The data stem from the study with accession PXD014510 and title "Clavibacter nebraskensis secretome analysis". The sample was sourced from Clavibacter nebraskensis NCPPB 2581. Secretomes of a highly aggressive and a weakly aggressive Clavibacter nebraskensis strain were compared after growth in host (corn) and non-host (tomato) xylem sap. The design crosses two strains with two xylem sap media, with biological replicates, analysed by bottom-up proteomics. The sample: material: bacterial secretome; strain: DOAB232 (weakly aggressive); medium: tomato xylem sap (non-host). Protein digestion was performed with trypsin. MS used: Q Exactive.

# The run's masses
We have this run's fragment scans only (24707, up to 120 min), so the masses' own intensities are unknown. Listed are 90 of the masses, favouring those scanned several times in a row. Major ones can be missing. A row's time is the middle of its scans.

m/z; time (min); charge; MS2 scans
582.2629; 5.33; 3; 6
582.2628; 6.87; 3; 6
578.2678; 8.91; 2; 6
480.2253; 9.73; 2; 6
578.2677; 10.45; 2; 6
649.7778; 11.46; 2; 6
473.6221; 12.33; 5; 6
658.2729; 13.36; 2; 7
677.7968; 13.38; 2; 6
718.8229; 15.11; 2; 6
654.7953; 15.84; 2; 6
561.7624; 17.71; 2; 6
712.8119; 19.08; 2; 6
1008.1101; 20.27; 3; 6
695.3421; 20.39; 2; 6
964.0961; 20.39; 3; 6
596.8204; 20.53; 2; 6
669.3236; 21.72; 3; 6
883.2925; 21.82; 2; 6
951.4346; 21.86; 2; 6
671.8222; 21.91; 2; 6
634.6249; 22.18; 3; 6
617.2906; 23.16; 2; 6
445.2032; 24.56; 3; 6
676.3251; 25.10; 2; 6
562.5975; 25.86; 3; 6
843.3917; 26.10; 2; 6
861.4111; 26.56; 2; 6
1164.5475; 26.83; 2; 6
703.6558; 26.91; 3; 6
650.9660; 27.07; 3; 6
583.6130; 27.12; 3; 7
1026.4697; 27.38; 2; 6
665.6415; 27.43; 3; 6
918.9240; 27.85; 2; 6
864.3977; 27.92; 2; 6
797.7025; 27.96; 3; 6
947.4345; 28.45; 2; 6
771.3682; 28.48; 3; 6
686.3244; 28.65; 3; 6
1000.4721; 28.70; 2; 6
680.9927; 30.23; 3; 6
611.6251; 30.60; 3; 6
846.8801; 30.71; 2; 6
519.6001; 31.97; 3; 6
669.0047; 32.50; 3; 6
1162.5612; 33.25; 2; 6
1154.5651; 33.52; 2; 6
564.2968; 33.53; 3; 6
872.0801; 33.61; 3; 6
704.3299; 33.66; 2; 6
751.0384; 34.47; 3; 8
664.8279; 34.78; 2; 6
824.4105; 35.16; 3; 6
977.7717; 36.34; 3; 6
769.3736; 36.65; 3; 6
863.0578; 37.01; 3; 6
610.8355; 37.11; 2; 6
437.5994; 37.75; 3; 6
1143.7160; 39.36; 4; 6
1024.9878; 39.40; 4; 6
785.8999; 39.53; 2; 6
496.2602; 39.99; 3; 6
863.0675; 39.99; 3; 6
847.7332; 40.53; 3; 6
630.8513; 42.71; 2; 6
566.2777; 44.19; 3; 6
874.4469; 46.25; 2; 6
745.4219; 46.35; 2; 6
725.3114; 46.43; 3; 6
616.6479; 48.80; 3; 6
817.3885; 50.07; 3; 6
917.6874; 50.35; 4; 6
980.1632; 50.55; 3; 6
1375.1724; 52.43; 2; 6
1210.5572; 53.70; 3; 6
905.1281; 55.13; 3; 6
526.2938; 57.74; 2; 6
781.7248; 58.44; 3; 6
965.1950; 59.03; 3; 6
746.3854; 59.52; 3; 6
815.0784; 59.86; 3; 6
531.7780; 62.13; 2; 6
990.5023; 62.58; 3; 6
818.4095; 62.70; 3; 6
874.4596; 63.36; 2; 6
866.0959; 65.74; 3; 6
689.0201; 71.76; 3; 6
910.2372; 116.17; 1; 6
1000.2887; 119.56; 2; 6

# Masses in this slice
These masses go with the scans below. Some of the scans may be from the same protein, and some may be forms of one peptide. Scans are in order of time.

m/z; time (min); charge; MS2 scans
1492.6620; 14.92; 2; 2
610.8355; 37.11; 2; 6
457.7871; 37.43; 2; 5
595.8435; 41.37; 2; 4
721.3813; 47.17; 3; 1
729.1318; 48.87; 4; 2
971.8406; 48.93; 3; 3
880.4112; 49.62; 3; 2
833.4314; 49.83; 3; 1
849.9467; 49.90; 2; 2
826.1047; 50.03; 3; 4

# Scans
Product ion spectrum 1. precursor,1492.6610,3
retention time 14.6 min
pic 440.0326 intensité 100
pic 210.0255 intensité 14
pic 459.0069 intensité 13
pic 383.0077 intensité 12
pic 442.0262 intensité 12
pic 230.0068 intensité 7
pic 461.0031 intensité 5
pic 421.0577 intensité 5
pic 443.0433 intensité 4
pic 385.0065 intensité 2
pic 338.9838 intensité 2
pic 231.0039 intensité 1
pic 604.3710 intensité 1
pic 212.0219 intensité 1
Call: none found

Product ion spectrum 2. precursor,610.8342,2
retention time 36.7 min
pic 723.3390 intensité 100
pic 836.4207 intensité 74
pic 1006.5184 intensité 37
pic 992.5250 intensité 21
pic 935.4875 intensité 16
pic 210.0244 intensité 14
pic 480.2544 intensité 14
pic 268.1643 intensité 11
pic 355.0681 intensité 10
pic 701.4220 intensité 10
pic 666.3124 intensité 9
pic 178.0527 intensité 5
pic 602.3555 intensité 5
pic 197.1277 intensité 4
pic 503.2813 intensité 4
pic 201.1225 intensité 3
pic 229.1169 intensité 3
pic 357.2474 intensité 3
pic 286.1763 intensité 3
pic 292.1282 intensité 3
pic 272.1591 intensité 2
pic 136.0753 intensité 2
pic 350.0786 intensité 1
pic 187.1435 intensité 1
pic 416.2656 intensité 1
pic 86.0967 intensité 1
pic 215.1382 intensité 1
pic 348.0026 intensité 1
Call: LTAVLGADYAAR
Match confidence: 99%
Ion assignments: 86.0967 = immonium L/I, 136.0753 = immonium Y, 187.1435 = a2, 197.1277 = b2-H2O, 215.1382 = b2, 268.1643 = b3-H2O, 272.1591 = int(TAV), 286.1763 = b3, 480.2544 = y4, 666.3124 = y6, 723.3390 = y7, 836.4207 = y8, 935.4875 = y9, 1006.5184 = y10

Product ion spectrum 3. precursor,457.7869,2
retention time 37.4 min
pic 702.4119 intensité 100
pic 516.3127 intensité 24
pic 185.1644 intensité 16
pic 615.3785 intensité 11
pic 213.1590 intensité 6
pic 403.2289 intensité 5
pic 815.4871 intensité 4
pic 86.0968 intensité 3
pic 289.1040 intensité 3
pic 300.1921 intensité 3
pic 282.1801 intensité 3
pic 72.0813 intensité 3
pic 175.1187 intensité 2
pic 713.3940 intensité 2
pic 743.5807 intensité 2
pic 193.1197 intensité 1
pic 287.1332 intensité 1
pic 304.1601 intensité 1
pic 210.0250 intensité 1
Call: VLSVLVER
Match confidence: 99%
Ion assignments: 72.0813 = immonium V, 86.0968 = immonium L/I, 175.1187 = y1, 185.1644 = a2, 213.1590 = b2, 282.1801 = b3-H2O, 287.1332 = y2-NH3, 300.1921 = b3, 304.1601 = y2, 403.2289 = y3, 516.3127 = y4, 615.3785 = y5, 702.4119 = y6

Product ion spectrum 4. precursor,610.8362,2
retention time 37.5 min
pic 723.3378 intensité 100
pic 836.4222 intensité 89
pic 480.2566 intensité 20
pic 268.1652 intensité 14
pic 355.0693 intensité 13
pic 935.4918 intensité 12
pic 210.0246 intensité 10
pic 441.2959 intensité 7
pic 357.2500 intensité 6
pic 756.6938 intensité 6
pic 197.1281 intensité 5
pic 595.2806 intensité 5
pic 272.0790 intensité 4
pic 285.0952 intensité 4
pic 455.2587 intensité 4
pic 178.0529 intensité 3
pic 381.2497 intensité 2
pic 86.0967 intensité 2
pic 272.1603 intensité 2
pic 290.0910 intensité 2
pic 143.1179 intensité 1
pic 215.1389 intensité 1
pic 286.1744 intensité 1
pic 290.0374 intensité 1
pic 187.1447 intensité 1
Same precursor as scan 2. Recurring here: that scan's b2, b3, y4, y7, y8 and y9.
Call: LTAVLGADYAAR
Match confidence: 99%
Ion assignments: 86.0967 = immonium L/I, 187.1447 = a2, 197.1281 = b2-H2O, 215.1389 = b2, 268.1652 = b3-H2O, 272.1603 = int(TAV), 286.1744 = b3, 480.2566 = y4, 595.2806 = y5, 723.3378 = y7, 836.4222 = y8, 935.4918 = y9

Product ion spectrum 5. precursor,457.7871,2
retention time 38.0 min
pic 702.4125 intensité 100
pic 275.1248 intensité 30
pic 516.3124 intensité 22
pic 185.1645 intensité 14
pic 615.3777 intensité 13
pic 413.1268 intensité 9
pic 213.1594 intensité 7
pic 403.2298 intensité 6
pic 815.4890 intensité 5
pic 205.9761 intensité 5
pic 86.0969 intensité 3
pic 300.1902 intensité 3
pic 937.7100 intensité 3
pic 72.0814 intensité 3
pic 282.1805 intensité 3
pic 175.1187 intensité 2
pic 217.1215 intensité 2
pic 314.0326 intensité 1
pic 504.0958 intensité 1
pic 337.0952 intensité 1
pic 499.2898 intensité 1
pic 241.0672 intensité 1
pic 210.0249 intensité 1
Same precursor as scan 3. Recurring here: that scan's b2, b3, y1, y3, y4, y5 and y6.
Call: VLSVLVER
Match confidence: 99%
Ion assignments: 72.0814 = immonium V, 86.0969 = immonium L/I, 175.1187 = y1, 185.1645 = a2, 213.1594 = b2, 282.1805 = b3-H2O, 300.1902 = b3, 403.2298 = y3, 499.2898 = y4-NH3, 516.3124 = y4, 615.3777 = y5, 702.4125 = y6, 815.4890 = y7

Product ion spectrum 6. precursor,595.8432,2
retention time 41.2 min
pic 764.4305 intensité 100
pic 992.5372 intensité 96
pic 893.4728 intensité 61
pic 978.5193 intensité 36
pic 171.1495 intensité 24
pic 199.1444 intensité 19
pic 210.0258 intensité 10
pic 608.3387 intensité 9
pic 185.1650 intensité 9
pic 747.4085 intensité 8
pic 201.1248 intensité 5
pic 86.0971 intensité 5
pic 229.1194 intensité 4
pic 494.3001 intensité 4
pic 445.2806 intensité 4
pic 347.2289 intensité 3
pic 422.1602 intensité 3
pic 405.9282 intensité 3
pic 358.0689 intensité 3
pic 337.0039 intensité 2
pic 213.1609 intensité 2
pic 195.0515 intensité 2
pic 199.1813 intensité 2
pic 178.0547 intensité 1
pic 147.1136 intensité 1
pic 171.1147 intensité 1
Call: VVVEGVNFVTK
Match confidence: 99%
Ion assignments: 147.1136 = y1, 171.1495 = a2, 199.1444 = b2, 201.1248 = int(VT), 229.1194 = int(VE), 347.2289 = y3, 494.3001 = y4, 608.3387 = y5, 747.4085 = y7-NH3, 764.4305 = y7, 893.4728 = y8, 992.5372 = y9

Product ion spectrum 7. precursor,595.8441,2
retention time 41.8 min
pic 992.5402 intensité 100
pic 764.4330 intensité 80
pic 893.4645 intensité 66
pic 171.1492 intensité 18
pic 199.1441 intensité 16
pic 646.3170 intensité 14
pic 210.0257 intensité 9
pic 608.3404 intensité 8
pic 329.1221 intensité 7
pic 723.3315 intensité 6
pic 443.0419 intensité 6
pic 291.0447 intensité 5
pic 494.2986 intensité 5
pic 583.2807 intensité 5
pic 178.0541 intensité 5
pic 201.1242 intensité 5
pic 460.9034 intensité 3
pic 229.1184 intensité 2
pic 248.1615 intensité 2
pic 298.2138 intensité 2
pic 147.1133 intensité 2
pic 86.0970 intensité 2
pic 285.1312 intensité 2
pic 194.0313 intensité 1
The same precursor as scan 6. Recurring here: that scan's b2, y1, y4, y5, y7, y8 and y9.
Call: VVVEGVNFVTK
Match confidence: 99%
Ion assignments: 147.1133 = y1, 171.1492 = a2, 199.1441 = b2, 201.1242 = int(VT), 229.1184 = int(VE), 248.1615 = y2, 298.2138 = b3, 494.2986 = y4, 608.3404 = y5, 764.4330 = y7, 893.4645 = y8, 992.5402 = y9

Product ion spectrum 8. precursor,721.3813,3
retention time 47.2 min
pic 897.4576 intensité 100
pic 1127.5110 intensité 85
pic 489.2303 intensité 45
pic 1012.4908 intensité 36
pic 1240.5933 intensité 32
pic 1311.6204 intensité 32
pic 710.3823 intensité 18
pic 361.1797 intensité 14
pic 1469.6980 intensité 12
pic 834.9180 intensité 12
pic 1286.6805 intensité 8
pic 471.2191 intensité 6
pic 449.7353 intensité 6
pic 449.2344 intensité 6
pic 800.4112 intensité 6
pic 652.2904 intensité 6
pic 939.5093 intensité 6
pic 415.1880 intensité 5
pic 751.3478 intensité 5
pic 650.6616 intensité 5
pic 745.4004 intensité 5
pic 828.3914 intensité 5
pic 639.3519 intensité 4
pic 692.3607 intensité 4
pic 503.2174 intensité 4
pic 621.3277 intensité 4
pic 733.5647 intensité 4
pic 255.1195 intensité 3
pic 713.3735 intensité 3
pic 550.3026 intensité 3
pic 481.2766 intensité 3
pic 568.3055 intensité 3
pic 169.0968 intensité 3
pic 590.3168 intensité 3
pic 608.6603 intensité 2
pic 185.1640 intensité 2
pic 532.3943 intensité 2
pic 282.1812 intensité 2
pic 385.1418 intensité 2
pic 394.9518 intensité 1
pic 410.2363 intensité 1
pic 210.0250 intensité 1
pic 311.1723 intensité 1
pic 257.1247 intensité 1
Call: LVPAIGAASAALDDPSC[Carbamidomethyl]GHLVK
Match confidence: 90%
Ion assignments: 169.0968 = int(PA), 185.1640 = a2, 282.1812 = int(PAI), 410.2363 = int(PAIGA), 449.2344 = y8++, 449.7353 = y8++ isotope, 481.2766 = int(PAIGAA), 650.6616 = y20+++, 713.3735 = y6, 800.4112 = y7, 897.4576 = y8, 1012.4908 = y9, 1127.5110 = y10, 1240.5933 = y11, 1311.6204 = y12, 1469.6980 = y14

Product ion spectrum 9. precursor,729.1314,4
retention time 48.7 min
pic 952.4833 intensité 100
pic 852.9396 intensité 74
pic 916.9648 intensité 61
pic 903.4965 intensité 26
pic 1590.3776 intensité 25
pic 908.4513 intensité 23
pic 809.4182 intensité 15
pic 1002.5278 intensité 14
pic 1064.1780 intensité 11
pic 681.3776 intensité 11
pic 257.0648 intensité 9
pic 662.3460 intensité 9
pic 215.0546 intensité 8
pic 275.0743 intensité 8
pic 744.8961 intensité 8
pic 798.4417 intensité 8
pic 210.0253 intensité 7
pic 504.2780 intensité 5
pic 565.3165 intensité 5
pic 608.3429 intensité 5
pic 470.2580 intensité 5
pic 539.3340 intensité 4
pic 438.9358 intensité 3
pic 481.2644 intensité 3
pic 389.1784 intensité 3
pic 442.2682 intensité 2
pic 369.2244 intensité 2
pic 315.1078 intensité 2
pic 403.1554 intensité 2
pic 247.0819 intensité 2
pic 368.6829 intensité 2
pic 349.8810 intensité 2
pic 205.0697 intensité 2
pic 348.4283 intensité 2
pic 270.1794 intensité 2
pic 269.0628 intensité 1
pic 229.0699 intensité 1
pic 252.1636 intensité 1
Call: GLVAELGVGDVAQSEQFRPAAGVSAAQASK
Match confidence: 90%
Ion assignments: 270.1794 = b3, 442.2682 = a5, 470.2580 = b5, 504.2780 = y5, 662.3460 = y7, 744.8961 = y15++, 809.4182 = y16++, 852.9396 = y17++, 908.4513 = y18-NH3++, 916.9648 = y18++, 952.4833 = y19++

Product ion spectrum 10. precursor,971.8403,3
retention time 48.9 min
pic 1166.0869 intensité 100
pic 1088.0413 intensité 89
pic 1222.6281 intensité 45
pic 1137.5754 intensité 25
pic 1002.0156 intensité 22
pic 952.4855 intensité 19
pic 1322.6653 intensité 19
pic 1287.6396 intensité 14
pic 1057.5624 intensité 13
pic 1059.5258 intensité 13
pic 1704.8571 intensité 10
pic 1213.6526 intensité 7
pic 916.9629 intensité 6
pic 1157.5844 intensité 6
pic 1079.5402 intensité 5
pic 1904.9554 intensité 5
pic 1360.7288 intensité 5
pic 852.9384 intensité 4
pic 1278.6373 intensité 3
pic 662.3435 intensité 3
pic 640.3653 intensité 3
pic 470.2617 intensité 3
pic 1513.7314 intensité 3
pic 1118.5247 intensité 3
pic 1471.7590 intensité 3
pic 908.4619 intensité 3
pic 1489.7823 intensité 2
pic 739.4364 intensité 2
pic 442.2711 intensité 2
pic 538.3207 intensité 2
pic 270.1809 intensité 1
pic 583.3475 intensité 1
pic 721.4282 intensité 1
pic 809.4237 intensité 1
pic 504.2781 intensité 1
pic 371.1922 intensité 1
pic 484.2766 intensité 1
Same neutral mass as scan 9, at another charge and at about the same time. The peaks in common include that scan's b3, b5, y5, y7, y16++, y17++, y18++ and y19++.
Call: GLVAELGVGDVAQSEQFRPAAGVSAAQASK
Match confidence: 99%
Ion assignments: 270.1809 = b3, 371.1922 = int(AELG), 470.2617 = b5, 504.2781 = y5, 583.3475 = b6, 640.3653 = b7, 662.3435 = y7, 721.4282 = b8-H2O, 739.4364 = b8, 809.4237 = y16++, 852.9384 = y17++, 908.4619 = y18-NH3++, 916.9629 = y18++, 952.4855 = y19++, 1002.0156 = y20++, 1057.5624 = y12, 1059.5258 = y21++, 1079.5402 = y22-NH3++, 1088.0413 = y22++, 1137.5754 = y23++, 1157.5844 = y24-NH3++, 1166.0869 = y24++, 1213.6526 = y13, 1222.6281 = y25++, 1278.6373 = y26-NH3++, 1322.6653 = y27++, 1360.7288 = y14, 1471.7590 = y15-NH3, 1704.8571 = y17

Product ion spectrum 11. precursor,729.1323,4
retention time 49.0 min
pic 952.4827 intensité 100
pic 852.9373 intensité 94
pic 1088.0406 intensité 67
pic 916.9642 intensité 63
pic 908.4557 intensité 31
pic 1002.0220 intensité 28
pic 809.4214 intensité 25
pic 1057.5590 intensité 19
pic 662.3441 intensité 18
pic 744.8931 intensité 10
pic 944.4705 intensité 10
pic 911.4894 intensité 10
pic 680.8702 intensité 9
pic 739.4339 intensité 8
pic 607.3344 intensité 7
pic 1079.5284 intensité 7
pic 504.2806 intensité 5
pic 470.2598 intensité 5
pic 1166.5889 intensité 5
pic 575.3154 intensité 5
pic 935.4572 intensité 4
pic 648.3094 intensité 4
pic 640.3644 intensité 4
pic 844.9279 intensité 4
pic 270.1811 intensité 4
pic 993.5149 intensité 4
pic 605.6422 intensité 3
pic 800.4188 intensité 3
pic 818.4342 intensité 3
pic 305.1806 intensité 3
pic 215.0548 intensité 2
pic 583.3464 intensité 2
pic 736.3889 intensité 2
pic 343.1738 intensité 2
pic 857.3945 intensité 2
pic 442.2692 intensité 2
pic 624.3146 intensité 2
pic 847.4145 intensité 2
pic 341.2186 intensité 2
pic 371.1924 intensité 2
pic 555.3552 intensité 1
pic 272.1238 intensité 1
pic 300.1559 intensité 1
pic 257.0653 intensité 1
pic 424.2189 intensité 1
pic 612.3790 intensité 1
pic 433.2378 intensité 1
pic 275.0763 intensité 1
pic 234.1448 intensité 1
The same neutral mass as scan 10, in a different charge state and at about the same time. Recurring here: scan 10's y7, y12, y16++, y17++, y18++, y19++, y20++ and y22++.
Call: GLVAELGVGDVAQSEQFRPAAGVSAAQASK
Match confidence: 99%
Ion assignments: 234.1448 = y2, 270.1811 = b3, 272.1238 = int(VGD), 300.1559 = int(VAE), 305.1806 = y3, 341.2186 = b4, 371.1924 = int(AELG), 433.2378 = y4, 470.2598 = b5, 504.2806 = y5, 575.3154 = y6, 583.3464 = b6, 607.3344 = y13++, 640.3644 = b7, 662.3441 = y7, 680.8702 = y14++, 736.3889 = y15-NH3++, 739.4339 = b8, 744.8931 = y15++, 800.4188 = y9-H2O, 809.4214 = y16++, 818.4342 = y9, 852.9373 = y17++, 908.4557 = y18-NH3++, 911.4894 = b10, 916.9642 = y18++, 952.4827 = y19++, 993.5149 = y20-NH3++, 1002.0220 = y20++, 1057.5590 = y12, 1079.5284 = y22-NH3++, 1088.0406 = y22++

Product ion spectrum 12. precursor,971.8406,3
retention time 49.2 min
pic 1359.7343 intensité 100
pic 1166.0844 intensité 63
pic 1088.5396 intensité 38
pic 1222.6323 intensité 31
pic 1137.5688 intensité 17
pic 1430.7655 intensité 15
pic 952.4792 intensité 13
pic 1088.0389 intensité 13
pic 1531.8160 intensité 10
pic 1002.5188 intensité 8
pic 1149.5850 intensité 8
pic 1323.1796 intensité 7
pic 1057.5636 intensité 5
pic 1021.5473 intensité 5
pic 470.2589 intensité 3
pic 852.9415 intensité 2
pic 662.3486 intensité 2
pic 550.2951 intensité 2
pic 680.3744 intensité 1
Same neutral mass as scan 11, at another charge and at about the same time. Recurring here: scan 11's b5, y7, y12, y17++, y19++ and y22++.
Call: GLVAELGVGDVAQSEQFRPAAGVSAAQASK
Match confidence: 90%
Ion assignments: 470.2589 = b5, 662.3486 = y7, 852.9415 = y17++, 952.4792 = y19++, 1057.5636 = y12, 1088.0389 = y22++, 1137.5688 = y23++, 1166.0844 = y24++, 1222.6323 = y25++

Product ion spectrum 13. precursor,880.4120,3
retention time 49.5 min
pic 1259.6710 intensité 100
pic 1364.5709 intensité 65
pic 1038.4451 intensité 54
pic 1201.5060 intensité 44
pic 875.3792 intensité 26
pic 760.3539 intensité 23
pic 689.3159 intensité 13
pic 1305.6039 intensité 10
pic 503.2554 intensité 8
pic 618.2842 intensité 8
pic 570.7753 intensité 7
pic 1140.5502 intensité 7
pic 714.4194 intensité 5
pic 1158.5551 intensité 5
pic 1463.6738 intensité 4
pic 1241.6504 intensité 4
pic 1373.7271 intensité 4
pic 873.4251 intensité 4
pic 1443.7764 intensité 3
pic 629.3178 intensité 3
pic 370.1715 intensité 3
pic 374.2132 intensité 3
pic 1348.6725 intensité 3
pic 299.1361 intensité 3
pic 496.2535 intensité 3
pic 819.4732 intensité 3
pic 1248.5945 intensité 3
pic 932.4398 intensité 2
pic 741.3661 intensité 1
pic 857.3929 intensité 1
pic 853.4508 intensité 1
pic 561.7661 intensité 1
Call: LNASSTDIATTTVYYYDAADEGAAR
Match confidence: 90%
Ion assignments: 374.2132 = y4, 503.2554 = y5, 618.2842 = y6, 689.3159 = b7, 760.3539 = y8, 873.4251 = b9, 875.3792 = y9, 1038.4451 = y10, 1158.5551 = b12-H2O, 1201.5060 = y11, 1364.5709 = y12

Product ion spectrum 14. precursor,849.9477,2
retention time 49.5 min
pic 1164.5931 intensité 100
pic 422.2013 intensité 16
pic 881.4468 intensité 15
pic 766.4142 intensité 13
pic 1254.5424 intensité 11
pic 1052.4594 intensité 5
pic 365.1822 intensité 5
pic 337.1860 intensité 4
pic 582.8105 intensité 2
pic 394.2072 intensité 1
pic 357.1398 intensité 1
Call: no peptide assigned

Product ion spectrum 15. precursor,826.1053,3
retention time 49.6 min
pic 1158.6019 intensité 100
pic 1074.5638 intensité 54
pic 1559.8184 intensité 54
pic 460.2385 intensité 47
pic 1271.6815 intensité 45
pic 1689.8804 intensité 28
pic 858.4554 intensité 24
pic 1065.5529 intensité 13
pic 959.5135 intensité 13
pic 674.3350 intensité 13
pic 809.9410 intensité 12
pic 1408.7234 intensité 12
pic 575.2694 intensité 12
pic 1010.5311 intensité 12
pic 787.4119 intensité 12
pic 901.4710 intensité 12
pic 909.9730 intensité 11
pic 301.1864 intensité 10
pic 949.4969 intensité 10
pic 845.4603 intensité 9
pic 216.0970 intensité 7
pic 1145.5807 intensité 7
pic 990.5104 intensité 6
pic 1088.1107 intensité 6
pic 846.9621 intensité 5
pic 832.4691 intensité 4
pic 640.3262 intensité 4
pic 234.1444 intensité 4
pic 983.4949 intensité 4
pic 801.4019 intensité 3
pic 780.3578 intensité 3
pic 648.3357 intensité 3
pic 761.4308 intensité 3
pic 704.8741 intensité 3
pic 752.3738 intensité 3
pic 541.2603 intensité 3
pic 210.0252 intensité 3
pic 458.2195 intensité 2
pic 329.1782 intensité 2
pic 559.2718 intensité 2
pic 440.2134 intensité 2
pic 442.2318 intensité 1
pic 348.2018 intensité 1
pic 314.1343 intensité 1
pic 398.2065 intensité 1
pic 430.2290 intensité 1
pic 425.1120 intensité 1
Call: TGGIETVEAPIHISNVALVDPESK
Match confidence: 99%
Ion assignments: 216.0970 = b3, 234.1444 = y2, 301.1864 = a4, 314.1343 = int(PES), 329.1782 = b4, 348.2018 = int(PIH), 430.2290 = a5, 440.2134 = b5-H2O, 442.2318 = y4-H2O, 458.2195 = b5, 460.2385 = y4, 541.2603 = b6-H2O, 559.2718 = b6, 575.2694 = y5, 640.3262 = b7-H2O, 674.3350 = y6, 704.8741 = y13++, 787.4119 = y7, 801.4019 = b16-NH3++, 858.4554 = y8, 901.4710 = y17-NH3++, 909.9730 = y17++, 959.5135 = y18++, 1065.5529 = y20-H2O++, 1074.5638 = y20++, 1158.6019 = y11, 1271.6815 = y12, 1408.7234 = y13, 1689.8804 = b17

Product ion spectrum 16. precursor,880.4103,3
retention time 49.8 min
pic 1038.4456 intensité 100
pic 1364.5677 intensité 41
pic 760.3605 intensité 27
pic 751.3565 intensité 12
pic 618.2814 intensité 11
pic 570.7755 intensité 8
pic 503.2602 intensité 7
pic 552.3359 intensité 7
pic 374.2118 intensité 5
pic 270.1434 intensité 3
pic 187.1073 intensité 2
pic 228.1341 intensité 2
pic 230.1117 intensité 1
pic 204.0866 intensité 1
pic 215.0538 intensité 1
The same precursor as scan 13 and at about the same time. Shared peaks include scan 13's y4, y5, y6, y8, y10 and y12.
Call: LNASSTDIATTTVYYYDAADEGAAR
Match confidence: 90%
Ion assignments: 228.1341 = b2, 374.2118 = y4, 503.2602 = y5, 618.2814 = y6, 760.3605 = y8, 1038.4456 = y10, 1364.5677 = y12

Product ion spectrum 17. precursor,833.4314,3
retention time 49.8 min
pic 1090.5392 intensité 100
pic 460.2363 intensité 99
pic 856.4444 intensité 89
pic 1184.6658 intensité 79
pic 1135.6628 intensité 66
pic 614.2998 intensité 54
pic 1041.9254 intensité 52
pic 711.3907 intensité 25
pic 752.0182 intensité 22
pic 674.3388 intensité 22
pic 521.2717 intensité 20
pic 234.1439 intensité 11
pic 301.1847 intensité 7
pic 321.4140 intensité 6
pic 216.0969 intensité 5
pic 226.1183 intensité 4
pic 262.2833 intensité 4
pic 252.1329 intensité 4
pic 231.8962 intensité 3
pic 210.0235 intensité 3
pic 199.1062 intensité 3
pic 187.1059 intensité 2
Call: TGGIETVEAPIHISNVALVDPESK and a sodium ion in place of a proton (+21.982 Da), position not fixed by the fragments
Match confidence: 40%
Ion assignments: 216.0969 = b3, 234.1439 = y2, 460.2363 = y4, 614.2998 = b12++, 674.3388 = y6, 856.4444 = b17++, 1090.5392 = b11

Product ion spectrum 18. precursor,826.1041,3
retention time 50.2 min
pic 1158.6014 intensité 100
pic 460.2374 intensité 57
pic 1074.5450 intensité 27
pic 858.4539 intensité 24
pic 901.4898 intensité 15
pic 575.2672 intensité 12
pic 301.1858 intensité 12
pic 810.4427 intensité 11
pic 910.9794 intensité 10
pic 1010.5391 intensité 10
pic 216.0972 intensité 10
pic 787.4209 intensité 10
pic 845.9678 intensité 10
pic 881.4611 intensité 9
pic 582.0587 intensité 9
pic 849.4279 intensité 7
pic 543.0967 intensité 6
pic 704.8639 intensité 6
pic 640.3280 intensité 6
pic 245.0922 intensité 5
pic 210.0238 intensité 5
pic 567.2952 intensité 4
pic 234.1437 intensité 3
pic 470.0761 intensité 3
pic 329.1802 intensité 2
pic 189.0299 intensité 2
The same precursor as scan 15. Shared peaks include that scan's y2, y4, y5, y7, y8, y11, y13++ and y20++.
Call: TGGIETVEAPIHISNVALVDPESK
Match confidence: 90%
Ion assignments: 216.0972 = b3, 234.1437 = y2, 301.1858 = a4, 329.1802 = b4, 460.2374 = y4, 575.2672 = y5, 640.3280 = b7-H2O, 704.8639 = y13++, 787.4209 = y7, 858.4539 = y8, 1074.5450 = y20++, 1158.6014 = y11

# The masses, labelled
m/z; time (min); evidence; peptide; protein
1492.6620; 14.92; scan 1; unlabelled; -
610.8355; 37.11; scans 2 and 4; LTAVLGADYAAR; LytR/CpsA/Psr regulator C-terminal domain-containing protein (A0AAI8ZK11)
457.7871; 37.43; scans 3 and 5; VLSVLVER; rplX
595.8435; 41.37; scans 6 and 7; VVVEGVNFVTK; rplX
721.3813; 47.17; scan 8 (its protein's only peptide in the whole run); LVPAIGAASAALDDPSC[Carbamidomethyl]GHLVK; chorismate mutase (A0AAI8ZFZ8) (rests on one peptide)
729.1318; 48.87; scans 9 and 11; GLVAELGVGDVAQSEQFRPAAGVSAAQASK; LytR/CpsA/Psr regulator C-terminal domain-containing protein (A0AAI8ZK11)
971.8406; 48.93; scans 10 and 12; GLVAELGVGDVAQSEQFRPAAGVSAAQASK; LytR/CpsA/Psr regulator C-terminal domain-containing protein (A0AAI8ZK11)
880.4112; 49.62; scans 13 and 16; LNASSTDIATTTVYYYDAADEGAAR; LytR/CpsA/Psr regulator C-terminal domain-containing protein (A0AAI8ZK11)
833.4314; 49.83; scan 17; TGGIETVEAPIHISNVALVDPESK with a sodium ion in place of a proton (+21.982 Da) (unlocalised) (only a guess); rplX, if the peptide is right
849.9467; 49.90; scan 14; unlabelled; -
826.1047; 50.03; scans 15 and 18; TGGIETVEAPIHISNVALVDPESK; rplX

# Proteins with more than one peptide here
- Scans 2, 4, 9, 10, 11, 12, 13 and 16: 3 peptides of LytR/CpsA/Psr regulator C-terminal domain-containing protein (CMN_02432, A0AAI8ZK11). These scans cover residues 124-190 of its 191 residues.
- Scans 3, 5, 6, 7, 15 and 18: 3 peptides of Large ribosomal subunit protein uL24 (rplX, A0AAI9ELD7). These scans cover residues 30-37, 40-50 and 63-86 of its 119 residues. Scan 17 may belong here too.